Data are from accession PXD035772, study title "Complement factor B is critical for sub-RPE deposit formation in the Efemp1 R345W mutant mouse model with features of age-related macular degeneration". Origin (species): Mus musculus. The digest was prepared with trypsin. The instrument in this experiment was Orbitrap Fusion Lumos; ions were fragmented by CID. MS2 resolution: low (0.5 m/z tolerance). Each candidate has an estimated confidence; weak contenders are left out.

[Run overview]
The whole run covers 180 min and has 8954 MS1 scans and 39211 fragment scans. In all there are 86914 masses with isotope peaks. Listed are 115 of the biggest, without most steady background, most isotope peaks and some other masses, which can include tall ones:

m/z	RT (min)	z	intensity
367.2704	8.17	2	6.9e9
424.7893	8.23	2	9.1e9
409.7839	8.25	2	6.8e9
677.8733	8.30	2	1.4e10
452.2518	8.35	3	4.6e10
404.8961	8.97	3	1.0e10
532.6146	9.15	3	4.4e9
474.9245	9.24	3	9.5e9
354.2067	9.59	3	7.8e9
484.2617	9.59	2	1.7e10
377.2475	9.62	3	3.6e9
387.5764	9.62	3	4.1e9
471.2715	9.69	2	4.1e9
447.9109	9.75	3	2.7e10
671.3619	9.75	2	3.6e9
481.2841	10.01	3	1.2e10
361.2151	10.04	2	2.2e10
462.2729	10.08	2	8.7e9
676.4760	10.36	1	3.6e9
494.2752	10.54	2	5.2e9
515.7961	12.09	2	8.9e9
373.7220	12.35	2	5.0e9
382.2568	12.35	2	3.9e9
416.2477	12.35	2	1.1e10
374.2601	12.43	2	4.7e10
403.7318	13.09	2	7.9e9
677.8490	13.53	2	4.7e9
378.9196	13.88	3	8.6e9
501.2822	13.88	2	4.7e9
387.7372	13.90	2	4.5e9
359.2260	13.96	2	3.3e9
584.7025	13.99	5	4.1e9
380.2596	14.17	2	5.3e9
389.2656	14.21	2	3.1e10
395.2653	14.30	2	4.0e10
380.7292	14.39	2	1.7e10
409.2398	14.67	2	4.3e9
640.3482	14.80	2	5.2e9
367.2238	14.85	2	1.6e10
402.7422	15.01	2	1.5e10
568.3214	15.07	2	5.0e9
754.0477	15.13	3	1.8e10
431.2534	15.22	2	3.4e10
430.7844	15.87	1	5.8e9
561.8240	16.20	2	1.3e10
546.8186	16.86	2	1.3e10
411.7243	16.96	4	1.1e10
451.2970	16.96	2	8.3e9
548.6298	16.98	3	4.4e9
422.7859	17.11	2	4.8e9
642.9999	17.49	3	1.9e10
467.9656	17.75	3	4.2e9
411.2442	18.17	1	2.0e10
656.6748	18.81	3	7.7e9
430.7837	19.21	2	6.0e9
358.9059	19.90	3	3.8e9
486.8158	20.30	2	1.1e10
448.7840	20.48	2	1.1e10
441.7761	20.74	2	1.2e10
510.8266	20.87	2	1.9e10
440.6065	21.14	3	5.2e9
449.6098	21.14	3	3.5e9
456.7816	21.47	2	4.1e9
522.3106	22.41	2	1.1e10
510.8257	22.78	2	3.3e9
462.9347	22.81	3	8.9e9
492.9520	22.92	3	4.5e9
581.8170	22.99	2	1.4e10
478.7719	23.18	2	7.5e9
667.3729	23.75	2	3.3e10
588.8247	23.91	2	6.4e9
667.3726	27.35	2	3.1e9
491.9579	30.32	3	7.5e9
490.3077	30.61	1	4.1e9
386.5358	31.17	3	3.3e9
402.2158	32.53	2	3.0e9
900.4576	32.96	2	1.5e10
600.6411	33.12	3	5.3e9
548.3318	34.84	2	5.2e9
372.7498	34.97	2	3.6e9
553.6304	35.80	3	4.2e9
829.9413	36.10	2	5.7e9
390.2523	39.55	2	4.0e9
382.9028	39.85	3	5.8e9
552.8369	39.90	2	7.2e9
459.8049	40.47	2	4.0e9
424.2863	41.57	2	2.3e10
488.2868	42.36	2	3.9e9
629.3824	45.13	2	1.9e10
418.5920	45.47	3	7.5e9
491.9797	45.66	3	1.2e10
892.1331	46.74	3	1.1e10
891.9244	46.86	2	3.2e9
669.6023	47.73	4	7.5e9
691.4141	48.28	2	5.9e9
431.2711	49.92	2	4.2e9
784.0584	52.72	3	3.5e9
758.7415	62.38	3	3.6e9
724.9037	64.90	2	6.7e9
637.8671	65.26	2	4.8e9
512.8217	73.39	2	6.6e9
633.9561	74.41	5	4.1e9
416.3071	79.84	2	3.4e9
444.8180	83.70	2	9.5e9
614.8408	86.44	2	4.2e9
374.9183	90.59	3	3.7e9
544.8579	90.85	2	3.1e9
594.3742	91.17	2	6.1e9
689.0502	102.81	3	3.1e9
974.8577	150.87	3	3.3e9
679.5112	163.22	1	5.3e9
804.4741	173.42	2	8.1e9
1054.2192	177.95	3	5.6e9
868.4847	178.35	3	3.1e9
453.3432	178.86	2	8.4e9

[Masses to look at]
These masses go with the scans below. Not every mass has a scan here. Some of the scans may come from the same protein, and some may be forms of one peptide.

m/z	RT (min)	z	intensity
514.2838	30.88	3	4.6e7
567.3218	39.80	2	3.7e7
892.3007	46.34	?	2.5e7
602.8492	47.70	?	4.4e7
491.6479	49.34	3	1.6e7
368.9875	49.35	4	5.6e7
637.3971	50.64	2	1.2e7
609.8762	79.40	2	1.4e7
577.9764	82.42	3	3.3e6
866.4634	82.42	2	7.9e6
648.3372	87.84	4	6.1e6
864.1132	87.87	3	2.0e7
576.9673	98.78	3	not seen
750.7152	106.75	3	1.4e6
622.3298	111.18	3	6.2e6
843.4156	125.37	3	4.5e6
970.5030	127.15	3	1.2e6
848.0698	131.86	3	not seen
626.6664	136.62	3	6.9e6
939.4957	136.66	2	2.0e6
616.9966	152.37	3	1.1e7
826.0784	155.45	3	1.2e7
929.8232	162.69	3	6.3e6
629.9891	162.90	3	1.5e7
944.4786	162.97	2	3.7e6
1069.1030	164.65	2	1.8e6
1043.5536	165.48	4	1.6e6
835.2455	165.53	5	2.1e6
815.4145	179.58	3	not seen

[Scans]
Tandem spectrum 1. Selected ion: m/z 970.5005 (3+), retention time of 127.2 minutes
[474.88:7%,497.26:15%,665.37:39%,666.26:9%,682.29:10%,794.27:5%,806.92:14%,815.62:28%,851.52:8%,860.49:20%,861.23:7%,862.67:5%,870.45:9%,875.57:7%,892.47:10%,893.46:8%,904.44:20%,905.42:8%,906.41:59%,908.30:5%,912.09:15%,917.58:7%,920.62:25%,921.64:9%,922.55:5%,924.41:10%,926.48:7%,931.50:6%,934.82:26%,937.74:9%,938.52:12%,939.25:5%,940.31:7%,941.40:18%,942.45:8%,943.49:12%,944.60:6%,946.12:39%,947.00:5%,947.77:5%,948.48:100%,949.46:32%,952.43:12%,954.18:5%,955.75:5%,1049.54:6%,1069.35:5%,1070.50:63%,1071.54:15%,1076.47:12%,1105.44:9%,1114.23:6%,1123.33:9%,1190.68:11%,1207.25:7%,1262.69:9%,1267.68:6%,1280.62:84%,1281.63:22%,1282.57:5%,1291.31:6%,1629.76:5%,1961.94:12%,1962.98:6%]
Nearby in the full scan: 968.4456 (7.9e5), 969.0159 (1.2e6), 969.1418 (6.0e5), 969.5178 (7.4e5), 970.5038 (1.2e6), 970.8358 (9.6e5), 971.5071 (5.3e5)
Peak identities:
y5: 497.26
y7 +PA: 665.37
y8 +E: 794.27
y10 +PG: 948.48
y10^2: 474.88
y12 +GA: 1076.47
y17: 1629.76
y17^2: 815.62
y19^2 +PL: 920.62
b8: 870.45
b9 +A: 941.40
b10 +E: 1070.50
b12 +PL: 1280.62
b16^2: 860.49
b17^2 +N: 917.58
b18^2 +G: 946.12
b19 +A: 1961.94
b22^2 +PGE: 1123.33
b24^2 +PA: 1207.25
b26^2 +PA: 1291.31
y10-17: 931.50
y27-18^2: 1267.68
b9-17: 924.41
b12-18: 1262.69
b21-18^2: 1049.54
b22-18^2: 1114.23
y17-17^2 or y17-18^2: 806.92
y13 or y25-18^2: 1190.68
y7 13C: 666.26
b9 13C: 942.45
y10 13C: 949.46
b10 13C: 1071.54
b12 13C: 1281.63
b19 13C: 1962.98
Top candidate: (tmt)-GAGPTGAEAEPLPTQLNGAPGEPAPAGPR (90%)
Protein: Alpha-2A adrenergic receptor (Adra2a, Q01338)

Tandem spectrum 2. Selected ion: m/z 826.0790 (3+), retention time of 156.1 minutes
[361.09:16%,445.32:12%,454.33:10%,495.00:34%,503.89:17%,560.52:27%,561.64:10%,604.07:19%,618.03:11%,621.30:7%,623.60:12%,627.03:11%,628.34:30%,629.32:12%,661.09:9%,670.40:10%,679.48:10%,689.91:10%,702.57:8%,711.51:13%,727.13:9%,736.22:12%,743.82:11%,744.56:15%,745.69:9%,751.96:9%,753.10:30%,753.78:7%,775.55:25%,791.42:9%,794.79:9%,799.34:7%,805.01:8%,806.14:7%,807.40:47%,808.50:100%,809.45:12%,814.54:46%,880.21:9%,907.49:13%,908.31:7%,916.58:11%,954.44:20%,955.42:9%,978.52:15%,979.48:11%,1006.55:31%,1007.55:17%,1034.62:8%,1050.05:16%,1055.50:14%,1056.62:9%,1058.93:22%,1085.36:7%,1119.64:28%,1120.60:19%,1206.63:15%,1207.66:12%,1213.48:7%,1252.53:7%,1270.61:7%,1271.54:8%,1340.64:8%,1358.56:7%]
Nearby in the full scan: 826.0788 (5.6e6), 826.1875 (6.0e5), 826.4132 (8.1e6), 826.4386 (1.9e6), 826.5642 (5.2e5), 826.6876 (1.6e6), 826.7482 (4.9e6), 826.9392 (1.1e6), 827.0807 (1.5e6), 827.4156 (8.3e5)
Peak identities:
y3 +ADR: 361.09
y7: 807.40
y8 +M(ox): 954.44
y9 +T: 1055.50
y11 +GT: 1213.48
y12 +G: 1270.61
y13^2 +S: 679.48
b3 +(tmt)-DLY: 621.30
b6 +ANT: 907.49
b7 +V: 1006.55
b8 +L: 1119.64
b9 +S: 1206.63
b11^2 +GG: 661.09
b12^2 +T: 711.51
y12-18: 1252.53
y13-17: 1340.64
y13-18^2: 670.40
b12-18^2: 702.57
b13-18^2: 753.10
a7: 978.52
b6 13C: 908.31
y8 13C: 955.42
b7 13C: 1007.55
y9 13C: 1056.62
b8 13C: 1120.60
b9 13C: 1207.66
Top candidate: (tmt)-DLYANTVLSGGTTM(ox)YP(ox)GIADR (35%); else (tmt)-DLYANTVLSGGTTM(ox)YP(ox)GLADR (35%)
I/L variants: identical fragment masses.
Protein: Actin, cytoplasmic 2 (Actg1, P63260) (or a close relative), if the peptide is right

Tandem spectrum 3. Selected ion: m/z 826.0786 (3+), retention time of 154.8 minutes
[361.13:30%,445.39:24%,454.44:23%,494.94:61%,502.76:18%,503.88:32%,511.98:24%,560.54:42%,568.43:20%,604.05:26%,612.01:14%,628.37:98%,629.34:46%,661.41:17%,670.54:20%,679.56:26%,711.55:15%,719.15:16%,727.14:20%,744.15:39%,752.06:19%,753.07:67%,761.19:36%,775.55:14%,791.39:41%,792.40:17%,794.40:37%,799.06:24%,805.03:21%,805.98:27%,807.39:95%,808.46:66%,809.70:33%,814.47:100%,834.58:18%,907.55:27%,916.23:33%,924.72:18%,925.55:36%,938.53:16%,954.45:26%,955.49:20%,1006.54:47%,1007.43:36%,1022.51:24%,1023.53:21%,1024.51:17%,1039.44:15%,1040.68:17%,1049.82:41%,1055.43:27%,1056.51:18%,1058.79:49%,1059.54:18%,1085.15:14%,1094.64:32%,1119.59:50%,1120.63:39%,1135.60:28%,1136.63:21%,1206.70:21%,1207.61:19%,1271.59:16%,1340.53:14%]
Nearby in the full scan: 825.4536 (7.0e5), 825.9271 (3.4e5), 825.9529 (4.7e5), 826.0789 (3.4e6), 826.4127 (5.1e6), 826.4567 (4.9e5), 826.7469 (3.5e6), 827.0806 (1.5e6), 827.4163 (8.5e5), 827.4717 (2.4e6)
Peak identities:
y3 +ADR: 361.13
y6 +PGI: 628.37
y7 +Y: 791.39
y8 +M(diox): 954.45
y9 +T: 1055.43
y13^2: 679.56
b6: 907.55
b7 +V: 1006.54
b8 +L: 1119.59
b9 +S: 1206.70
b12^2 +GGT: 711.55
b18^2: 1058.79
y13-17: 1340.53
b13-18^2: 753.07
b14-18^2: 834.58
b19-18^2: 1085.15
y6 13C: 629.34
y7 13C: 792.40
y8 13C: 955.49
b7 13C: 1007.43
y9 13C: 1056.51
b8 13C: 1120.63
b9 13C: 1207.61
Top candidate: (tmt)-DLYANTVLSGGTTM(diox)YPGIADR (45%); else (tmt)-DLYANTVLSGGTTM(diox)YPGLADR (45%)
I/L variants: identical fragment masses.
Protein: Actin, cytoplasmic 2 (Actg1, P63260) (or a close relative)

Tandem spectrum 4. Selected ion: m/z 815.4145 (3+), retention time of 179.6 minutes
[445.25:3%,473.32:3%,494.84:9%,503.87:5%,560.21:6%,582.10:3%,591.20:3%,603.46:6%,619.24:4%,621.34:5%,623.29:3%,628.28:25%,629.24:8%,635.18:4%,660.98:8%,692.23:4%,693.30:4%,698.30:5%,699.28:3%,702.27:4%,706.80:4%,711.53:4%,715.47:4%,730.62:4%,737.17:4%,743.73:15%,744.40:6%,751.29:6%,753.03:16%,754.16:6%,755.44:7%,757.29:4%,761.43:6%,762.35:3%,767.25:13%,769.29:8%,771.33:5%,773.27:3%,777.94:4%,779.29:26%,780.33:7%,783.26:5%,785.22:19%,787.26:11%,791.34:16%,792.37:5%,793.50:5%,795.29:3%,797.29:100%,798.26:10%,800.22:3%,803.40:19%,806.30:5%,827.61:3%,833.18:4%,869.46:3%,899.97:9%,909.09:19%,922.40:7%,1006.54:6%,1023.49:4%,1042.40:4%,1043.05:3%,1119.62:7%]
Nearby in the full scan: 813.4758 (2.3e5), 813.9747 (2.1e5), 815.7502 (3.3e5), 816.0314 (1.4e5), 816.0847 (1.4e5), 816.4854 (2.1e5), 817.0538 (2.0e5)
Peak identities:
y6: 628.28
y7 +Y: 791.34
y8 +M: 922.40
y9 +T: 1023.49
y11^2 +GT: 591.20
b3 +(tmt)-DLY: 621.34
b5 +AN: 806.30
b7 +TV: 1006.54
b8 +L: 1119.62
b11^2 +SGG: 660.98
b15^2: 909.09
b13-18^2: 753.03
b15-18^2: 899.97
y6 13C: 629.24
y7 13C: 792.37
Top candidate: (tmt)-DLYANTVLSGGTTMYPGIADR (50%); else (tmt)-DLYANTVLSGGTTMYPGLADR (50%)
I/L variants: identical fragment masses.
Protein: Actin, cytoplasmic 2 (Actg1, P63260) (or a close relative)

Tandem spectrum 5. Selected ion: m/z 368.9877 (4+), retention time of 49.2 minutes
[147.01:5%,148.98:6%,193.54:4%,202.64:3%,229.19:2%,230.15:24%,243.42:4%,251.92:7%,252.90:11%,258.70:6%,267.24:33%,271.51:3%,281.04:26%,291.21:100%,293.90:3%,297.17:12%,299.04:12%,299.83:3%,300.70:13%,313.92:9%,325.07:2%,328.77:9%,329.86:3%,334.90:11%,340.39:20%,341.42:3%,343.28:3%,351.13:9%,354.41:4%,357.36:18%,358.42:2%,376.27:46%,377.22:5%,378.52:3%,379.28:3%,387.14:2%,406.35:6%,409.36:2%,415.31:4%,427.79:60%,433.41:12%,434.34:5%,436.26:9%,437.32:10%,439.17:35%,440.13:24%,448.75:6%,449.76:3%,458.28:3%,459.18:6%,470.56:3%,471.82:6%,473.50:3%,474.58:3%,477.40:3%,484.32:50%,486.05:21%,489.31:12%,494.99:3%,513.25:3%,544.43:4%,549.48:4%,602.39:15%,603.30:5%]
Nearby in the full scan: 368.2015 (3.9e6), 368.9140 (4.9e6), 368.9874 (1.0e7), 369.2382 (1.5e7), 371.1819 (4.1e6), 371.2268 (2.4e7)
Peak identities:
y1 +K(tmt): 376.27
y2 +L: 489.31
y3 +I: 602.39
y5^2 +RD: 437.32
b3^2 +(tmt)-RVD: 300.70
b4^3 +R: 252.90
b5^2 +D: 436.26
b5^3: 291.21
y1 13C: 377.22
y3 13C: 603.30
Top candidate: (tmt)-RVDRDILK(tmt) (95%)
Protein: Isoform Gamma of Lamina-associated polypeptide 2, isoforms beta/delta/epsilon/gamma (Tmpo, Q61029-4) (or a close relative)

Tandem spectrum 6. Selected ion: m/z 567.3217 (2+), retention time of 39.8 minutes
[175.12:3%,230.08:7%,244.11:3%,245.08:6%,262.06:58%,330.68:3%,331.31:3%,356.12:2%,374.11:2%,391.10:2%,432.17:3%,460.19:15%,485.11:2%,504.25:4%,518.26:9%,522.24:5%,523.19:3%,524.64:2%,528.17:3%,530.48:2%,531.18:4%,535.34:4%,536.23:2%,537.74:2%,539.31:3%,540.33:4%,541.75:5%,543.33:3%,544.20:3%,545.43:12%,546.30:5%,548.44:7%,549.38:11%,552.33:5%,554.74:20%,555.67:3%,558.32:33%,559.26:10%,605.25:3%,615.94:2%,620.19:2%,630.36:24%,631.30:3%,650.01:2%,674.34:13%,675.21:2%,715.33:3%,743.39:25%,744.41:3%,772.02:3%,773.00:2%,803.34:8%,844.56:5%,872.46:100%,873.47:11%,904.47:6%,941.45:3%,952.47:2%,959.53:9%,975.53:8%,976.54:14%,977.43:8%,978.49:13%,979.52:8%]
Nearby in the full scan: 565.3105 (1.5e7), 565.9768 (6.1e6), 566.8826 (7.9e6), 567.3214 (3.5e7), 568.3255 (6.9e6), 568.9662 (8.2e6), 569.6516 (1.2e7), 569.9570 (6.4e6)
Peak identities:
y1 +R: 175.12
y2 +S: 262.06
y3 +E: 391.10
y4 +I: 504.25
y6 +VA: 674.34
y7 +E: 803.34
b1 +(tmt)-T: 331.31
b2 +E: 460.19
b3 +V: 559.26
b4 +A: 630.36
b5 +I: 743.39
b6 +E: 872.46
b7 +S: 959.53
y2-17: 245.08
y3-17: 374.11
b7-18: 941.45
a2: 432.17
prec-18^2: 558.32
b4 13C: 631.30
y6 13C: 675.21
b5 13C: 744.41
b6 13C: 873.47
Top candidate: (tmt)-TEVAIESR (99%)
Protein: tRNA-dihydrouridine(47) synthase [NAD(P)(+)]-like (Dus3l, Q91XI1)

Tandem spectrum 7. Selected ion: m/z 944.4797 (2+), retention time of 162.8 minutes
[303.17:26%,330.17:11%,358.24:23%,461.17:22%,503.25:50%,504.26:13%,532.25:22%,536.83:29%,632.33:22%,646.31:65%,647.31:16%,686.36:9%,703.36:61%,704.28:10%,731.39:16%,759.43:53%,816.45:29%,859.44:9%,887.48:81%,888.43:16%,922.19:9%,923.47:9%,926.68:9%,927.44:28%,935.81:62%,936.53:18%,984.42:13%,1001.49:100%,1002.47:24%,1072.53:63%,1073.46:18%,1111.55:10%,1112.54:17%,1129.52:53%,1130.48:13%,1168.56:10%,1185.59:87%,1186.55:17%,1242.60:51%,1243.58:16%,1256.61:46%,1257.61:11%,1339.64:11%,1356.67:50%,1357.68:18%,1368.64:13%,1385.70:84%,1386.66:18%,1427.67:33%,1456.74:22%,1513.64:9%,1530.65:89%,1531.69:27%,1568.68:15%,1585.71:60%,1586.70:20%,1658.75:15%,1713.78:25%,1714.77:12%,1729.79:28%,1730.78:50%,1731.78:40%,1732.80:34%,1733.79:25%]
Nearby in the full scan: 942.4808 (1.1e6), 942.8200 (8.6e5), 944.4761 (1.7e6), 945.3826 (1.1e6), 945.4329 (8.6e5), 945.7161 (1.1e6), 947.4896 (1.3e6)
Peak identities:
y2 +QR: 303.17
y4 +AE: 503.25
y5 +E: 632.33
y6 +A: 703.36
y7 +I: 816.45
y9 +NA: 1001.49
y10 +Q: 1129.52
y11 +L: 1242.60
y12 +N: 1356.67
y13 +A: 1427.67
y14 +C: 1530.65
b1 +(tmt)-Q: 358.24
b2 +C: 461.17
b3 +A: 532.25
b4 +N: 646.31
b5 +L: 759.43
b8 +QNA: 1072.53
b9 +I: 1185.59
b10 +A: 1256.61
b11 +E: 1385.70
b12 +A: 1456.74
b13 +E: 1585.71
b14 +Q: 1713.78
y6-17: 686.36
y10-18: 1111.55
y10-17: 1112.54
y12-17: 1339.64
y14-17: 1513.64
b9-17: 1168.56
b11-17: 1368.64
b13-17: 1568.68
a1: 330.17
a5: 731.39
a6: 859.44
y8 or b6: 887.48
b7-17 or y9-17: 984.42
prec-18^2: 935.81
b4 13C: 647.31
y6 13C: 704.28
y9 13C: 1002.47
b8 13C: 1073.46
y10 13C: 1130.48
b9 13C: 1186.55
y11 13C: 1243.58
b10 13C: 1257.61
y12 13C: 1357.68
b11 13C: 1386.66
y14 13C: 1531.69
b13 13C: 1586.70
b14 13C: 1714.77
Top candidate: (tmt)-QCANLQNAIAEAEQR (99%)
Protein: Keratin, type II cytoskeletal 5 (Krt5, Q922U2) (or a close relative)

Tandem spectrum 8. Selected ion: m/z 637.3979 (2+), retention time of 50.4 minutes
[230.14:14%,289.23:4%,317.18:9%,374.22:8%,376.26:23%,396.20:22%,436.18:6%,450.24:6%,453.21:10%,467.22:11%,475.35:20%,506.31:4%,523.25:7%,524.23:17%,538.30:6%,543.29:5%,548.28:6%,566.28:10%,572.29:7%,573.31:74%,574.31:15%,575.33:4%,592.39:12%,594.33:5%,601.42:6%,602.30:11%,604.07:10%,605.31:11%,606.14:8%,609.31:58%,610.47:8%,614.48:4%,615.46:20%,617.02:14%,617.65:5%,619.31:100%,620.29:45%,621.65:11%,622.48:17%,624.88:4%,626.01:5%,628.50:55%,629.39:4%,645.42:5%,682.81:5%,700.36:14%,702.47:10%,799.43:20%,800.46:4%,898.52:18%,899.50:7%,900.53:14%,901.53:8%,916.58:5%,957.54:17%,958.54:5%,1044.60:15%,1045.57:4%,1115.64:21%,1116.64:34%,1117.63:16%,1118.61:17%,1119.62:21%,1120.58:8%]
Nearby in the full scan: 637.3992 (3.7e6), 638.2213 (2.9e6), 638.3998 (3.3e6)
Peak identities:
y1 +K(tmt): 376.26
y2 +V: 475.35
y4 +AV: 645.42
y5 +G: 702.47
y7 +PT: 900.53
y8 +G: 957.54
b1 +(tmt)-S: 317.18
b2 +G: 374.22
b4 +PT: 572.29
b6 +GA: 700.36
b7 +V: 799.43
b8 +V: 898.52
b3-18: 453.21
a1: 289.23
a5: 601.42
prec-18^2: 628.50
b7 13C: 800.46
b8 13C: 899.50
y7 13C: 901.53
y8 13C: 958.54
Top candidate: (tmt)-SGPTGAVVK(tmt) (99%)
Protein: Erbin (Erbin, Q80TH2)

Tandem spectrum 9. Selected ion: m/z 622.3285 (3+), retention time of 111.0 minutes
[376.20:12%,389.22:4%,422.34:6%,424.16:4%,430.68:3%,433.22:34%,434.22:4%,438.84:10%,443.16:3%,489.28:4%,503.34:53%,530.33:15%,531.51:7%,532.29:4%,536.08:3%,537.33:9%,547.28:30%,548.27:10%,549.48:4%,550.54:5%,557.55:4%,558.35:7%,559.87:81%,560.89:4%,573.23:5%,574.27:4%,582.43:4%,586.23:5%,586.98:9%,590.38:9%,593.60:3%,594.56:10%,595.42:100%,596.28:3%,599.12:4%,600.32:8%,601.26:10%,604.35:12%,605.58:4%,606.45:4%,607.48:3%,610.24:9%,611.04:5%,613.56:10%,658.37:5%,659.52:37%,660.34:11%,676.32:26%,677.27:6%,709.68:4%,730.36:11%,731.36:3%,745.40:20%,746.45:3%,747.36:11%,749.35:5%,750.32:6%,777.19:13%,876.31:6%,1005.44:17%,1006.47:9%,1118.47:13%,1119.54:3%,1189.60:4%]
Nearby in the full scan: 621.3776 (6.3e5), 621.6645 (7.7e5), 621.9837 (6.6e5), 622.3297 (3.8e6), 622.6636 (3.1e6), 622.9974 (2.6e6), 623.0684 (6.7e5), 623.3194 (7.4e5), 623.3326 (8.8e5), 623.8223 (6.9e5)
Peak identities:
y1 +K(tmt): 376.20
y2 +G: 433.22
y3 +N: 547.28
y4 +E: 676.32
y5 +A: 747.36
y6^2 +L: 430.68
b5: 777.19
b6 +V: 876.31
b6^2: 438.84
b7 +E: 1005.44
b7^2: 503.34
b8 +L: 1118.47
b8^2: 559.87
b9 +A: 1189.60
b9^2: 595.42
b12^2 +ENG: 745.40
y3-17: 530.33
y4-18: 658.37
y5-17: 730.36
b9-18^2: 586.23
a5: 749.35
b10^2 or y10-17^2: 659.52
y2 13C: 434.22
y3 13C: 548.27
y4 13C: 677.27
y5-17 13C: 731.36
b7 13C: 1006.47
b8 13C: 1119.54
Top candidate: (tmt)-GDEVM(ox)VELAENGK(tmt) (99%)
Protein: Myosin-10 (Myh10, Q61879)

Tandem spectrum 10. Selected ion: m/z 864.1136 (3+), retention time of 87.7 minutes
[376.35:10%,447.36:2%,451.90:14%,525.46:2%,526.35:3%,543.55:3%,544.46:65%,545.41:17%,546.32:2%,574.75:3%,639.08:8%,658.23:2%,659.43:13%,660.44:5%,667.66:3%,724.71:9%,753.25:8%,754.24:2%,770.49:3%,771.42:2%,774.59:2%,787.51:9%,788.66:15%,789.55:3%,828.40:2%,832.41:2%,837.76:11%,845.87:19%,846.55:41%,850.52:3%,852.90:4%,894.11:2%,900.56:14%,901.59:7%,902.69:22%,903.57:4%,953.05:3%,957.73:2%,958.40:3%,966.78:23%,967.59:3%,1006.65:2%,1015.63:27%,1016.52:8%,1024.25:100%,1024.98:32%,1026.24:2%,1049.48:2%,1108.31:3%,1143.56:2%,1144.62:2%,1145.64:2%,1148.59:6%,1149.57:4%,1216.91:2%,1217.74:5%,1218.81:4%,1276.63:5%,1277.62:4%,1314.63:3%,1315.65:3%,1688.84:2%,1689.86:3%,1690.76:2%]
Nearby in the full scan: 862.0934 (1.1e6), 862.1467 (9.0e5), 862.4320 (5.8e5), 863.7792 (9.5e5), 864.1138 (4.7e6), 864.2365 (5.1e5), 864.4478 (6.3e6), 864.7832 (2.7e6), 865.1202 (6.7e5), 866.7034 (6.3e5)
Peak identities:
y1 +K(tmt): 376.35
y2 +A: 447.36
y3 +P: 544.46
y4 +D: 659.43
y6 +LQ: 900.56
y7 +D: 1015.63
y9 +GA: 1143.56
y11 +GN: 1314.63
y14 +FVQ: 1688.84
b6^2: 451.90
b7 +F: 1049.48
b7^2: 525.46
b8 +V: 1148.59
b9 +Q: 1276.63
b9^2: 639.08
b10^2 +G: 667.66
b11^2 +N: 724.71
b12^2 +G: 753.25
b13^2 +A: 788.66
b14^2 +D: 845.87
b16^2 +LQ: 966.78
b17^2 +D: 1024.25
b19^2 +PA: 1108.31
y3-18: 526.35
y5 or b5: 787.51
y15^2 or b15^2: 902.69
y3 13C: 545.41
y4 13C: 660.44
y6 13C: 901.59
y7 13C: 1016.52
b8 13C: 1149.57
b9 13C: 1277.62
y11 13C: 1315.65
Top candidate: (tmt)-ARENSDFVQGNGADLQDPAK(tmt) (99%)
Protein: Fibulin-1 (Fbln1, Q08879)

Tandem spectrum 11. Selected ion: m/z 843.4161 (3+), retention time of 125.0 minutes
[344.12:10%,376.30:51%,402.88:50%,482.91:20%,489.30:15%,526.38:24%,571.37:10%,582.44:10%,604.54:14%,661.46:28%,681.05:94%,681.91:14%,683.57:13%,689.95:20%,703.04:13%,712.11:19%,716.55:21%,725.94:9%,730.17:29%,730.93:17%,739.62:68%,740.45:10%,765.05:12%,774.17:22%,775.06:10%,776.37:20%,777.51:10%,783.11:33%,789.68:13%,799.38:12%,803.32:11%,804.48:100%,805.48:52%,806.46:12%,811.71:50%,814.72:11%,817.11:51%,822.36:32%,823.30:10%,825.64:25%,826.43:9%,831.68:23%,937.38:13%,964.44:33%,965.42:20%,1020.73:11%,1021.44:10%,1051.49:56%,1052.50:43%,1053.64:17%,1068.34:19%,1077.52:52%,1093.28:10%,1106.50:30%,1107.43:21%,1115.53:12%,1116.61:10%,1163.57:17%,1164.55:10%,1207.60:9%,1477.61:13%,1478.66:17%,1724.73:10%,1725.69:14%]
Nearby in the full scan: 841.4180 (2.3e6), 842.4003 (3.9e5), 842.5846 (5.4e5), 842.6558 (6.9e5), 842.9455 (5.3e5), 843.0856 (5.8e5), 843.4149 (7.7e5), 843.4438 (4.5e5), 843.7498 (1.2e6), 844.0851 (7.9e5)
Peak identities:
y1 +K(tmt): 376.30
y2 +I: 489.30
y5 +PM(ox)A: 804.48
y5^2: 402.88
y6 +C(cam): 964.44
y6^2: 482.91
y7 +S: 1051.49
y7^2: 526.38
y9 +GV: 1207.60
y9^2: 604.54
y11^2 +GT: 683.57
y12^2 +G: 712.11
y19^2: 1093.28
b1 +(tmt)-N: 344.12
b5: 776.37
b8 +C(cam)GL: 1106.50
b9 +G: 1163.57
b9^2: 582.44
b11^2 +GT: 661.46
b12^2 +G: 689.95
b13 +V: 1477.61
b13^2: 739.62
b14^2 +S: 783.11
b15 +C(cam): 1724.73
b18^2 +PM(ox)A: 1020.73
y12-18^2: 703.04
b12-18^2: 681.05
b5 13C: 777.51
y5 13C: 805.48
y6 13C: 965.42
y7 13C: 1052.50
b8 13C: 1107.43
b9 13C: 1164.55
Top candidate: (tmt)-NPDGYC(cam)GLGGTGVSC(cam)PM(ox)AIK(tmt) (99%)
Protein: Mitochondrial peptide methionine sulfoxide reductase (Msra, Q9D6Y7)

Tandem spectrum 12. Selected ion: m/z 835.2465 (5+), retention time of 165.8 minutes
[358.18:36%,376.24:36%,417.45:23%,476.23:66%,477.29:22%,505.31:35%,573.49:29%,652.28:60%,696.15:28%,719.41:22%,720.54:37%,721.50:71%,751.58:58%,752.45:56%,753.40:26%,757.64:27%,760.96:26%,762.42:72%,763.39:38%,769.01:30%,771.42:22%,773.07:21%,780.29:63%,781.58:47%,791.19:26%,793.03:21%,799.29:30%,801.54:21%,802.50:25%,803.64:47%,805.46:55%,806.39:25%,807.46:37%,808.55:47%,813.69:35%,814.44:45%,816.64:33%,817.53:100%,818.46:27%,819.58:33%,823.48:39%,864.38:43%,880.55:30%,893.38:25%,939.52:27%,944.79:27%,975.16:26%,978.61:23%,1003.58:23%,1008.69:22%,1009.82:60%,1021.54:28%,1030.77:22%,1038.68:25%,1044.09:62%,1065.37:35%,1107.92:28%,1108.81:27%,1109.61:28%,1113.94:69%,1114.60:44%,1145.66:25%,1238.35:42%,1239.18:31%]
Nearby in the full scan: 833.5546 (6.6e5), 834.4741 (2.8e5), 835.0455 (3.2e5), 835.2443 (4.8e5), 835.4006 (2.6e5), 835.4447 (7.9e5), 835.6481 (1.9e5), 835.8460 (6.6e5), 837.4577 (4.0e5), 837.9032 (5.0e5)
Peak identities:
y1 +K(tmt): 376.24
y2 +E: 505.31
y3 +M(ox): 652.28
y4 +Q: 780.29
y5 +L: 893.38
y6 +Q: 1021.54
y12^2: 880.55
y14^2 +QQ: 1008.69
y20^2: 1238.35
b1 +(tmt)-Q: 358.18
b5: 762.42
b9: 1145.66
y6-18: 1003.58
b5 13C: 763.39
Top candidate: (tmt)-QPPPLAPQSPQGGVLGGGSSNQQQQIQLQQLQM(ox)EK(tmt) as its M+1 isotope (95%)
Protein: Transcriptional coactivator YAP1 (Yap1, P46938)

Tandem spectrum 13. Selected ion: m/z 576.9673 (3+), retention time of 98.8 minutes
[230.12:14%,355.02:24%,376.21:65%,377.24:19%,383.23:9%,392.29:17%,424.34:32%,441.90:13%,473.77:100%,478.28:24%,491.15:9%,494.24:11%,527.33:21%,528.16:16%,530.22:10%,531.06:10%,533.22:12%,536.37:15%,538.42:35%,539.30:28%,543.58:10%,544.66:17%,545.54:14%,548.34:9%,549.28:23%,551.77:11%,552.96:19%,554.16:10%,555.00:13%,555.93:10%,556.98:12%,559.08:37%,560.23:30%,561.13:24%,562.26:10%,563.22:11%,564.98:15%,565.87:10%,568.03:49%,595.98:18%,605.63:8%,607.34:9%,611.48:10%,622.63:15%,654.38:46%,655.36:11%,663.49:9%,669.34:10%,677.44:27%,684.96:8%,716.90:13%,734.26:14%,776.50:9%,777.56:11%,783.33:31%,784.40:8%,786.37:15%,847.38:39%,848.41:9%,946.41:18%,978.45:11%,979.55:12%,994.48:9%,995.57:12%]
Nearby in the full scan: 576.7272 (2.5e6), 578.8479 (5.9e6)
Peak identities:
y1 +K(tmt): 376.21
y2 +Y: 539.30
y3 +D: 654.38
y4 +E: 783.33
y4^2: 392.29
y5^2 +V: 441.90
y6 +L: 995.57
b2 +(tmt)-NM(ox): 491.15
b4 +QD: 734.26
b5 +L: 847.38
b5^2: 424.34
b6 +V: 946.41
b6^2: 473.77
b7^2 +E: 538.42
b8^2 +D: 595.98
b9^2 +Y: 677.44
y1 13C: 377.24
y3 13C: 655.36
y4 13C: 784.40
b5 13C: 848.41
Top candidate: (tmt)-NM(ox)QDLVEDYK(tmt) (99%)
Protein: Keratin, type II cytoskeletal 5 (Krt5, Q922U2) (or a close relative)

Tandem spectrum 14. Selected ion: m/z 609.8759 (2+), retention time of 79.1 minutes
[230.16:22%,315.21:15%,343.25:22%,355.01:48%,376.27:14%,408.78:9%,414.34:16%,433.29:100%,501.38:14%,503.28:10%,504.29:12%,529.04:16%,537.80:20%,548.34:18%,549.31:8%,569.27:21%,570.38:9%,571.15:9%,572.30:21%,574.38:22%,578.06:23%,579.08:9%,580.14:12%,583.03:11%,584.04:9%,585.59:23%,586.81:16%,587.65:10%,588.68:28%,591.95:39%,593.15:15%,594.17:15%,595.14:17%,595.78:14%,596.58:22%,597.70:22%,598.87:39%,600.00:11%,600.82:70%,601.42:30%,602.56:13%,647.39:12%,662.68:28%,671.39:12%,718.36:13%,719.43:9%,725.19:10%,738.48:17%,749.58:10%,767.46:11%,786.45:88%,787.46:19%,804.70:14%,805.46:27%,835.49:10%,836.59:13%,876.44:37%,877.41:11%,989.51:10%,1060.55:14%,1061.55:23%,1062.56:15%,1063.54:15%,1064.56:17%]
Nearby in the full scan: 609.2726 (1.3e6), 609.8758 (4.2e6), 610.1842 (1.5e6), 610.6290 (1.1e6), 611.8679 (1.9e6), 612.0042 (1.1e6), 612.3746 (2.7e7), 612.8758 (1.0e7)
Peak identities:
y1 +K(tmt): 376.27
y2 +G: 433.29
y3 +D: 548.34
y4 +V: 647.39
y5 +A: 718.36
y6 +S: 805.46
y7 +A: 876.44
b1 +(tmt)-I: 343.25
b2 +A: 414.34
b3 +S: 501.38
b4 +A: 572.30
b5 +V: 671.39
b6 +D: 786.45
a1: 315.21
prec-18^2: 600.82
y3 13C: 549.31
y7 13C: 877.41
Top candidate: (tmt)-IASAVDGK(tmt) (99%)
Protein: Erbin (Erbin, Q80TH2)

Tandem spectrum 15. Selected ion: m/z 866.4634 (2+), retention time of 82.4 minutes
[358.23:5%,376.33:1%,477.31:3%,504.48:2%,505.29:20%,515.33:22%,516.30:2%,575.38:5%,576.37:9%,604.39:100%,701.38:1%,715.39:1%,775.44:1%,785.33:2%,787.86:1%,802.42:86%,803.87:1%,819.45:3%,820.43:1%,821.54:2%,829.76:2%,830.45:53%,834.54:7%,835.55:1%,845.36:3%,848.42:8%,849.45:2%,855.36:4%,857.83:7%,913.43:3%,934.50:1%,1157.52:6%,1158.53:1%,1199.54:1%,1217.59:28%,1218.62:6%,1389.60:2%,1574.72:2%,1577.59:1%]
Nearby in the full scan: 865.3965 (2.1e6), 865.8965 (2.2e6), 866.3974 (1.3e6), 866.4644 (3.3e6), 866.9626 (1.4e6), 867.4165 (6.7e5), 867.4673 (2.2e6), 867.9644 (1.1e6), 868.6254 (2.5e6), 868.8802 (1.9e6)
Peak identities:
y1 +K(tmt): 376.33
y3 +AQ: 575.38
y5 +ED: 819.45
y9: 1217.59
y11 +GD: 1389.60
b3 +(tmt)-IGD: 515.33
b7: 913.43
b9 +ED: 1157.52
y1-18: 358.23
y5-17: 802.42
b3 13C: 516.30
y5 13C: 820.43
b9 13C: 1158.53
y9 13C: 1218.62
Top candidate: (tmt)-IGDPSVDEDAQK(tmt) (99%)
Protein: Nesprin-3 (Syne3, Q4FZC9)

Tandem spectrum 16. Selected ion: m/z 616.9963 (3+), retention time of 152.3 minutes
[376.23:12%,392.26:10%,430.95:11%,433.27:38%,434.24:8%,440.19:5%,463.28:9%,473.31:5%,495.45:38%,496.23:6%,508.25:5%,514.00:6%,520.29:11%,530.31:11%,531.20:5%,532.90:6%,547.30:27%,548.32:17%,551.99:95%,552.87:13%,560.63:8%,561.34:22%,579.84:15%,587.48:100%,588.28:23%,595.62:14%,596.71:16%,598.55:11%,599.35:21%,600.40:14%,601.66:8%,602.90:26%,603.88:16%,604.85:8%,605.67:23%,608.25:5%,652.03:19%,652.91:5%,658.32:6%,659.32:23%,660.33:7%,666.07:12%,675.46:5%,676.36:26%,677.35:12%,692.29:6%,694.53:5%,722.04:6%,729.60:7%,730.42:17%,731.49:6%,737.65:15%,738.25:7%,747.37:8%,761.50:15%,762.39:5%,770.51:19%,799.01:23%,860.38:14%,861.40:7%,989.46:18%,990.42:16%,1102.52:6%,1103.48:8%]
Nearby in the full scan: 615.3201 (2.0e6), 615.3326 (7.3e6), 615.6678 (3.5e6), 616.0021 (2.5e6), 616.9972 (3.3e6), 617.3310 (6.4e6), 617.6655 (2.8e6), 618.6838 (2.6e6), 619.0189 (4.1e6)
Against scan 9, the neutral mass is about 16.00 Da lighter. The peaks in common include scan 9's y1, y2, y3, y4 and y5. Moved by the same mass, divided by the ion's charge: scan 9's b6 to 860.38, b8 to 1102.52, b8^2 to 551.99, b9^2 to 587.48, b12^2 to 737.65.
Peak identities:
y1 +K(tmt): 376.23
y2 +G: 433.27
y3 +N: 547.30
y4 +E: 676.36
y5 +A: 747.37
b6: 860.38
b8 +EL: 1102.52
b8^2: 551.99
b9^2 +A: 587.48
b10^2 +E: 652.03
b12^2 +NG: 737.65
y3-17: 530.31
y4-18: 658.32
y4-17: 659.32
y5-17: 730.42
y6^2 or b6^2: 430.95
y7^2 or b7^2: 495.45
b7 or y7: 989.46
y2 13C: 434.24
y4-17 13C: 660.33
y4 13C: 677.35
y5-17 13C: 731.49
b6 13C: 861.40
Top candidate: (tmt)-GDEVMVELAENGK(tmt) (99%)
Protein: Myosin-10 (Myh10, Q61879)

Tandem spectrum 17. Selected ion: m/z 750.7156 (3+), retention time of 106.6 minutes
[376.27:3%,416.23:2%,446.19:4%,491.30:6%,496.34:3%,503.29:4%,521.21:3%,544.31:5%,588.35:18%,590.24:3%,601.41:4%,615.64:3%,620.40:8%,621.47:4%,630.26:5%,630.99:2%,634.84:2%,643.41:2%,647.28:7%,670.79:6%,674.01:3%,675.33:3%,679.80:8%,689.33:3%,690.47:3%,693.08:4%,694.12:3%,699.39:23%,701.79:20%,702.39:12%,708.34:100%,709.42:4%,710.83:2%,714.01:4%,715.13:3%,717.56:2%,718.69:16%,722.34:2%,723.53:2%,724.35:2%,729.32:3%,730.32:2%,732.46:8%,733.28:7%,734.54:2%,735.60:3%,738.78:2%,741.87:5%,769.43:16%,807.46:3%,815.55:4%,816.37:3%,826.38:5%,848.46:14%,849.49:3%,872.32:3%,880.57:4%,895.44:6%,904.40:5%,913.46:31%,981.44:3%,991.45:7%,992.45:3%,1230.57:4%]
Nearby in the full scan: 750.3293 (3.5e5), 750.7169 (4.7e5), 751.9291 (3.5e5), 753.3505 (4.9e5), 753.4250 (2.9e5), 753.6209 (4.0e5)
Peak identities:
y1 +K(tmt): 376.27
y2 +D: 491.30
y3 +E: 620.40
y5 +DL: 848.46
y10^2: 674.01
b4: 689.33
b6 +SQ: 904.40
b7 +S: 991.45
b11^2: 701.79
y3 13C: 621.47
y5 13C: 849.49
b7 13C: 992.45
Top candidate: (tmt)-MQAESQSPTNVDLEDK(tmt) (90%)
Protein: 182 kDa tankyrase-1-binding protein (Tnks1bp1, P58871)

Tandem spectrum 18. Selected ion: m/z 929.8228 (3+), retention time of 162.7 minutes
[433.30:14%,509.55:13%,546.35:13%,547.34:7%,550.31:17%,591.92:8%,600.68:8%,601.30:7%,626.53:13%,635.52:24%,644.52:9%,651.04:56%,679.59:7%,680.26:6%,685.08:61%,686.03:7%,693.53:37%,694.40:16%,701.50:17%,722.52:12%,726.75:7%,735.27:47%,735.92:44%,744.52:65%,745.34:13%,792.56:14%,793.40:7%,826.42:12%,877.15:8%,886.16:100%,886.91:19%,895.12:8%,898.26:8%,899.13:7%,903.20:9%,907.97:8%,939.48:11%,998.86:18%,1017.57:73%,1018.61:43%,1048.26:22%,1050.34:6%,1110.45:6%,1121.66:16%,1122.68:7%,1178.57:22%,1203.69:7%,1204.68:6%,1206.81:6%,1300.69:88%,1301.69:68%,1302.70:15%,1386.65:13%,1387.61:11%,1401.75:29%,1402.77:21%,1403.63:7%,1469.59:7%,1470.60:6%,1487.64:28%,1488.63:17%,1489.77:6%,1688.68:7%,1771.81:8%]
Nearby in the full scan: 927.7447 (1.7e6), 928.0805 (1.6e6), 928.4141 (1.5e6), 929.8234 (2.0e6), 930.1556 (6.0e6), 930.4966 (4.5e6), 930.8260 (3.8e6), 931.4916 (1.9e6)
Peak identities:
y2 +GK(tmt): 433.30
y3 +L: 546.35
y4 +F: 693.53
y5 +V: 792.56
y7 +PQ: 1017.57
y7^2: 509.55
y9 +GE: 1203.69
y10 +P: 1300.69
y10^2: 651.04
y11 +T: 1401.75
y11^2: 701.50
y17^2: 1050.34
b5: 826.42
b6 +I: 939.48
b7^2 +C(cam): 550.31
b8^2 +T: 600.68
b9^2 +S: 644.52
b10 +V: 1386.65
b11 +T: 1487.64
b11^2: 744.52
b14^2 +PGE: 886.16
b16^2 +PQ: 998.86
b17^2 +V: 1048.26
b18^2 +F: 1121.66
b19^2 +L: 1178.57
b20^2 +G: 1206.81
b8-18^2: 591.92
b10-18^2: 685.08
b11-18: 1469.59
b11-18^2: 735.27
y4 13C: 694.40
y5 13C: 793.40
y7 13C: 1018.61
y9 13C: 1204.68
y10 13C: 1301.69
b10 13C: 1387.61
y11 13C: 1402.77
b11-18 13C: 1470.60
b11 13C: 1488.63
Top candidate: (tmt)-IEGC(cam)HIC(cam)TSVTPGEPQVFLGK(tmt) (99%)
Protein: Kinesin-like protein KIF21A (Kif21a, Q9QXL2)

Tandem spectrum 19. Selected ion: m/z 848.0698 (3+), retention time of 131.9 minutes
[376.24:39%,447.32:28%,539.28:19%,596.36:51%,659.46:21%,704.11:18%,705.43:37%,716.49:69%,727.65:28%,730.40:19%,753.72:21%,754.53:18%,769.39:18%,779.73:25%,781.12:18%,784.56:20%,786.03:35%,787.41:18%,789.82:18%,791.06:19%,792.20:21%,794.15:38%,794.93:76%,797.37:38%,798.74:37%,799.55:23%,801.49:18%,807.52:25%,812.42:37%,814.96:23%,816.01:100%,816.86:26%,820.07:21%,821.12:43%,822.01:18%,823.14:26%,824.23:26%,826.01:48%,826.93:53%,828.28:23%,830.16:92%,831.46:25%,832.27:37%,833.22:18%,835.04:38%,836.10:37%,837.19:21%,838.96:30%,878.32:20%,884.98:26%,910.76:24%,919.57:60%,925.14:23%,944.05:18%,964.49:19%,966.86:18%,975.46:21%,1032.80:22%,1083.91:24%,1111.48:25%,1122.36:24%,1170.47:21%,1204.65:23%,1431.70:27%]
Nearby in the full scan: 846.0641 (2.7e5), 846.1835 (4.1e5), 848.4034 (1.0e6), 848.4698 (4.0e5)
Peak identities:
y1 +K(tmt): 376.24
y2 +A: 447.32
y4 +EE: 705.43
y6 +QM: 964.49
y7 +M(ox): 1111.48
y11^2: 769.39
b5: 730.40
b9: 1204.65
b11 +NI: 1431.70
b11^2: 716.49
b12^2 +M(ox): 789.82
b14^2 +QM: 919.57
b17^2 +EEA: 1083.91
Top candidate: (tmt)-NDSIADC(cam)QANIM(ox)QMEEAK(tmt) (90%)
Protein: Kinesin-like protein KIF21A (Kif21a, Q9QXL2)

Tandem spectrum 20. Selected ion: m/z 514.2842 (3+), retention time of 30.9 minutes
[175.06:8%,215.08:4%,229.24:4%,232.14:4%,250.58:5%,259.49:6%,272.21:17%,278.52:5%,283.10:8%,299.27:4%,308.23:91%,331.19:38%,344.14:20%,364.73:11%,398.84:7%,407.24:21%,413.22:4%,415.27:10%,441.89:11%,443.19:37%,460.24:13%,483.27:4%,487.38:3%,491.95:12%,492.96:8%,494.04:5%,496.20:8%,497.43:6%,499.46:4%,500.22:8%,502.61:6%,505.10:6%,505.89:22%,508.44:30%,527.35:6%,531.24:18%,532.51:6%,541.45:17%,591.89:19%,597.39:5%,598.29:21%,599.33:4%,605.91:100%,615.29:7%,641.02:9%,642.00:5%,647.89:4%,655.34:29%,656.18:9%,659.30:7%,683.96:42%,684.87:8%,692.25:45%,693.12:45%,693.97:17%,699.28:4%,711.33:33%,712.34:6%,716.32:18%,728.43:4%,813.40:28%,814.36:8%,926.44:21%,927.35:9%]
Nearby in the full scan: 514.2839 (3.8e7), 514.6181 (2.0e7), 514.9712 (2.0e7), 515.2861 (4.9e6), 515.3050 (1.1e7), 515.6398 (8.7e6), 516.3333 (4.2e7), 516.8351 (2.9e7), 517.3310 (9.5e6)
Peak identities:
y1 +R: 175.06
y2 +G: 232.14
y3 +V: 331.19
y4 +E: 460.24
y5 +A: 531.24
y6 +Q: 659.30
y7 +G: 716.32
y8 +P: 813.40
y8^2: 407.24
y9 +L: 926.44
b1 +(tmt)-N: 344.14
b2 +R: 500.22
b2^2: 250.58
b3 +D: 615.29
b3^2: 308.23
b4 +L: 728.43
b4^2: 364.73
b5^2 +P: 413.22
b6^2 +G: 441.89
b7^2 +Q: 505.89
b8^2 +A: 541.45
b9^2 +E: 605.91
b10^2 +V: 655.34
b11^2 +G: 683.96
y2-17: 215.08
y4-17: 443.19
y7-17: 699.28
b2-17: 483.27
b3-17: 598.29
b4-17: 711.33
prec-18^3: 508.44
b4-17 13C: 712.34
y8 13C: 814.36
y9 13C: 927.35
Top candidate: (tmt)-NRDLPGQAEVGR (99%)
Protein: 182 kDa tankyrase-1-binding protein (Tnks1bp1, P58871)

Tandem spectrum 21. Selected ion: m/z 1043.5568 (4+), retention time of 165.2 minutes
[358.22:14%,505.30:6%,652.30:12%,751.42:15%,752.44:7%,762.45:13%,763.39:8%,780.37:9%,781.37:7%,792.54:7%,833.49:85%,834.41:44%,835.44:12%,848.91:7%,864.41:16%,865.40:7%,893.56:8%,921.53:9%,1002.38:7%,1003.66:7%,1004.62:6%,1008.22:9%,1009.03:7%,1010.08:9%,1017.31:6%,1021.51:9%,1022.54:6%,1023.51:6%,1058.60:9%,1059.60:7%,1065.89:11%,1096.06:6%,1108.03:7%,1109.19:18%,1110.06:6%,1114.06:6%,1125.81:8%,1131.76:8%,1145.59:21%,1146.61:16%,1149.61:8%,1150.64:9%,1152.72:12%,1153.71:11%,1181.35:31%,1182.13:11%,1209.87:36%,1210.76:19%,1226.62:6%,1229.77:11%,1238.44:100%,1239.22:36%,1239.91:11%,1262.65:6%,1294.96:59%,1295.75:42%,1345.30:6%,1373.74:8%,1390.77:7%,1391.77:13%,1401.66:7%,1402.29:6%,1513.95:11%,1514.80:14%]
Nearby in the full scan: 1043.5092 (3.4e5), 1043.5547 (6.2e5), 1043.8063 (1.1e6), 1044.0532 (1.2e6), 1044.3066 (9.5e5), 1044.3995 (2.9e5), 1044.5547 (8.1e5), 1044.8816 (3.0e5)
Peak identities:
y2 +EK(tmt): 505.30
y3 +M(ox): 652.30
y4 +Q: 780.37
y5 +L: 893.56
y6 +Q: 1021.51
y7 +Q: 1149.61
y8 +L: 1262.65
y9 +Q: 1390.77
y15^2: 1065.89
y16^2 +S: 1109.19
y17^2 +S: 1152.72
y18^2 +G: 1181.35
y19^2 +G: 1209.87
y20^2 +G: 1238.44
y21^2 +L: 1294.96
y24^2 +GGV: 1401.66
y26^2 +PQ: 1513.95
b1 +(tmt)-Q: 358.22
b5: 762.45
b6 +A: 833.49
b8 +PQ: 1058.60
b9 +S: 1145.59
y9-17: 1373.74
b6 13C: 834.41
y6 13C: 1022.54
b8 13C: 1059.60
b9 13C: 1146.61
Top candidate: (tmt)-QPPPLAPQSPQGGVLGGGSSNQQQQIQLQQLQM(ox)EK(tmt) (99%)
Protein: Transcriptional coactivator YAP1 (Yap1, P46938)

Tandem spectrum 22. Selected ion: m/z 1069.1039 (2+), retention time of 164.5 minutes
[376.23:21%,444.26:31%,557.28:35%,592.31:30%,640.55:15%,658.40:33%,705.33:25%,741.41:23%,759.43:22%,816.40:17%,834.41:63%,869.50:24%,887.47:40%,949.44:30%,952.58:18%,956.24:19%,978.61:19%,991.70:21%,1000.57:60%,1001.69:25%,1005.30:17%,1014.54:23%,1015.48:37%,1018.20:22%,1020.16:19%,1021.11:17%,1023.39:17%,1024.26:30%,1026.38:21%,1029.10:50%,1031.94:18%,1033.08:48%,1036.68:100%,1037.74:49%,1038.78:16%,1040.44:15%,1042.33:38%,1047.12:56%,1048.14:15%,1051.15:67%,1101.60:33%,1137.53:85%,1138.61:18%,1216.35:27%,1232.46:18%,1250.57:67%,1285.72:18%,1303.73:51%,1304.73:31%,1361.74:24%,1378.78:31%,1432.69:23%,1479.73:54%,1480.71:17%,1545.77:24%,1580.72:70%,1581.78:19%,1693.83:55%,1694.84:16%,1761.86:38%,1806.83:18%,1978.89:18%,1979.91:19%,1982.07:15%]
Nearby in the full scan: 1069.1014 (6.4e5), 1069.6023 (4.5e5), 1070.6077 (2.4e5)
Peak identities:
y1 +K(tmt): 376.23
y3 +SE: 592.31
y4 +L: 705.33
y5 +E: 834.41
y6 +D: 949.44
y7 +S: 1036.68
y8 +T: 1137.53
y9 +L: 1250.57
y10 +Q: 1378.78
y11 +T: 1479.73
y12 +T: 1580.72
y13 +L: 1693.83
y14 +I: 1806.83
b2 +(tmt)-TI: 444.26
b3 +L: 557.28
b4 +T: 658.40
b5 +T: 759.43
b6 +Q: 887.47
b7 +L: 1000.57
b8 +T: 1101.60
b10 +SD: 1303.73
b11 +E: 1432.69
b12 +L: 1545.77
b14 +SE: 1761.86
y5-18: 816.40
y10-17: 1361.74
b5-18: 741.41
b6-18: 869.50
b10-18: 1285.72
b7 13C: 1001.69
y7 13C: 1037.74
y8 13C: 1138.61
b10 13C: 1304.73
y11 13C: 1480.71
y12 13C: 1581.78
y13 13C: 1694.84
Top candidate: (tmt)-TILTTQLTSDELSEK(tmt) (99%)
Protein: Metaxin-2 (Mtx2, O88441)

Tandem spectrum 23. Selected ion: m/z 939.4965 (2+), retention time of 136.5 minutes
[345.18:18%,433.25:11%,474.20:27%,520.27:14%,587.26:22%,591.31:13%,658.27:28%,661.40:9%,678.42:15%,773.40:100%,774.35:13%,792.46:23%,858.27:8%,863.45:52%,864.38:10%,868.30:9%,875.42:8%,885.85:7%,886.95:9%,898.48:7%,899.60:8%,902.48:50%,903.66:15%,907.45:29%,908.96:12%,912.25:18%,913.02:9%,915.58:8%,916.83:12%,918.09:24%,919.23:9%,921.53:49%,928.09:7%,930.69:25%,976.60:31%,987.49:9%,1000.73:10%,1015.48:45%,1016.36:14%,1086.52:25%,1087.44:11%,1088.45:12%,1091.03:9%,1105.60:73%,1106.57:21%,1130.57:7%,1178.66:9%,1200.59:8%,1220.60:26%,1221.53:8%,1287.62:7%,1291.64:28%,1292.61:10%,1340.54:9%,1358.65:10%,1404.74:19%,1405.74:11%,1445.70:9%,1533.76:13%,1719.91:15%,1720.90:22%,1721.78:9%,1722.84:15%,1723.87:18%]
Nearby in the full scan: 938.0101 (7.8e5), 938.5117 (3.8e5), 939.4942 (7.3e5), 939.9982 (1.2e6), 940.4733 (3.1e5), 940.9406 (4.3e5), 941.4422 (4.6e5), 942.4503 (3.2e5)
Peak identities:
y2 +GK(tmt): 433.25
y3 +S: 520.27
y4 +A: 591.31
y5 +S: 678.42
y6 +N: 792.46
y7 +A: 863.45
y8 +I: 976.60
y9 +E: 1105.60
y10 +D: 1220.60
y11 +A: 1291.64
y12 +L: 1404.74
y13 +E: 1533.76
b1 +(tmt)-D: 345.18
b2 +E: 474.20
b3 +L: 587.26
b4 +A: 658.27
b5 +D: 773.40
b6 +E: 902.48
b7 +I: 1015.48
b8 +A: 1086.52
b9 +N: 1200.59
b10 +S: 1287.62
b11 +A: 1358.65
b12 +S: 1445.70
y5-17: 661.40
b11-18: 1340.54
a7: 987.49
prec-18^2: 930.69
b5 13C: 774.35
y7 13C: 864.38
b6 13C: 903.66
b7 13C: 1016.36
b8 13C: 1087.44
y9 13C: 1106.57
y10 13C: 1221.53
y11 13C: 1292.61
y12 13C: 1405.74
Top candidate: (tmt)-DELADEIANSASGK(tmt) (99%)
Protein: Myosin-10 (Myh10, Q61879)

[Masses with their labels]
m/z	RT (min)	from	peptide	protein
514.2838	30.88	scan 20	(tmt)-NRDLPGQAEVGR	Tnks1bp1
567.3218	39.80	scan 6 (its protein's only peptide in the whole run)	(tmt)-TEVAIESR	Dus3l (rests on one peptide)
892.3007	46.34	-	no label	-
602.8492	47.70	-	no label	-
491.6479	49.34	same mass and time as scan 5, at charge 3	(tmt)-RVDRDILK(tmt)	Tmpo (or a close relative)
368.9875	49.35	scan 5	(tmt)-RVDRDILK(tmt)	Tmpo (or a close relative)
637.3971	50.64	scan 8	(tmt)-SGPTGAVVK(tmt)	Erbin
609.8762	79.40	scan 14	(tmt)-IASAVDGK(tmt)	Erbin
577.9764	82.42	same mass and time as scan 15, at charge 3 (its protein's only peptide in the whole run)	(tmt)-IGDPSVDEDAQK(tmt)	Syne3 (rests on one peptide)
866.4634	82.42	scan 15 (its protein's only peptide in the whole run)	(tmt)-IGDPSVDEDAQK(tmt)	Syne3 (rests on one peptide)
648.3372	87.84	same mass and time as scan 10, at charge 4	(tmt)-ARENSDFVQGNGADLQDPAK(tmt)	Fbln1
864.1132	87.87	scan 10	(tmt)-ARENSDFVQGNGADLQDPAK(tmt)	Fbln1
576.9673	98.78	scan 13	(tmt)-NM(ox)QDLVEDYK(tmt)	Krt5 (or a close relative)
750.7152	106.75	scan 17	(tmt)-MQAESQSPTNVDLEDK(tmt)	Tnks1bp1
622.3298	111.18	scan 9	(tmt)-GDEVM(ox)VELAENGK(tmt)	Myh10
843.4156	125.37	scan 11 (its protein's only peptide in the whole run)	(tmt)-NPDGYC(cam)GLGGTGVSC(cam)PM(ox)AIK(tmt)	Msra (rests on one peptide)
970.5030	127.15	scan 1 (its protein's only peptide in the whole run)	(tmt)-GAGPTGAEAEPLPTQLNGAPGEPAPAGPR	Adra2a (rests on one peptide)
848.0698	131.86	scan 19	(tmt)-NDSIADC(cam)QANIM(ox)QMEEAK(tmt)	Kif21a
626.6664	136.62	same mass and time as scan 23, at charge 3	(tmt)-DELADEIANSASGK(tmt)	Myh10
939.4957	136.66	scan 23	(tmt)-DELADEIANSASGK(tmt)	Myh10
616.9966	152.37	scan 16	(tmt)-GDEVMVELAENGK(tmt)	Myh10
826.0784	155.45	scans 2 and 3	(tmt)-DLYANTVLSGGTTM(diox)YPGIADR (I or L uncertain)	Actg1 (or a close relative)
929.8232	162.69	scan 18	(tmt)-IEGC(cam)HIC(cam)TSVTPGEPQVFLGK(tmt)	Kif21a
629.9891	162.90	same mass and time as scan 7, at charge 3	(tmt)-QCANLQNAIAEAEQR	Krt5 (or a close relative)
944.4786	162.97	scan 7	(tmt)-QCANLQNAIAEAEQR	Krt5 (or a close relative)
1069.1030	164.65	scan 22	(tmt)-TILTTQLTSDELSEK(tmt)	Mtx2
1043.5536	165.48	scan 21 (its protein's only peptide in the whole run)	(tmt)-QPPPLAPQSPQGGVLGGGSSNQQQQIQLQQLQM(ox)EK(tmt)	Yap1 (rests on one peptide)
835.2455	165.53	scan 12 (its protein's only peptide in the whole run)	(tmt)-QPPPLAPQSPQGGVLGGGSSNQQQQIQLQQLQM(ox)EK(tmt) as its M+1 isotope	Yap1 (rests on one peptide)
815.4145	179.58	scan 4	(tmt)-DLYANTVLSGGTTMYPGIADR (I or L uncertain)	Actg1 (or a close relative)

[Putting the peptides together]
- Scans 7 and 13: 2 peptides of Keratin, type II cytoskeletal 5 (Krt5, Q922U2). These scans cover residues 240-249 and 400-414 of its 580 residues.
- Scans 8 and 14: 2 peptides of Erbin (Erbin, Q80TH2). These scans cover residues 858-866 and 898-905 of its 1402 residues.
- Scans 9, 16 and 23: 2 peptides of Myosin-10 (Myh10, Q61879). These scans cover residues 55-67 and 1711-1724 of its 1976 residues.
- Scans 17 and 20: 2 peptides of 182 kDa tankyrase-1-binding protein (Tnks1bp1, P58871). These scans cover residues 1057-1072 and 1228-1239 of its 1720 residues.
- Scans 18 and 19: 2 peptides of Kinesin-like protein KIF21A (Kif21a, Q9QXL2). These scans cover residues 25-45 and 1002-1019 of its 1672 residues.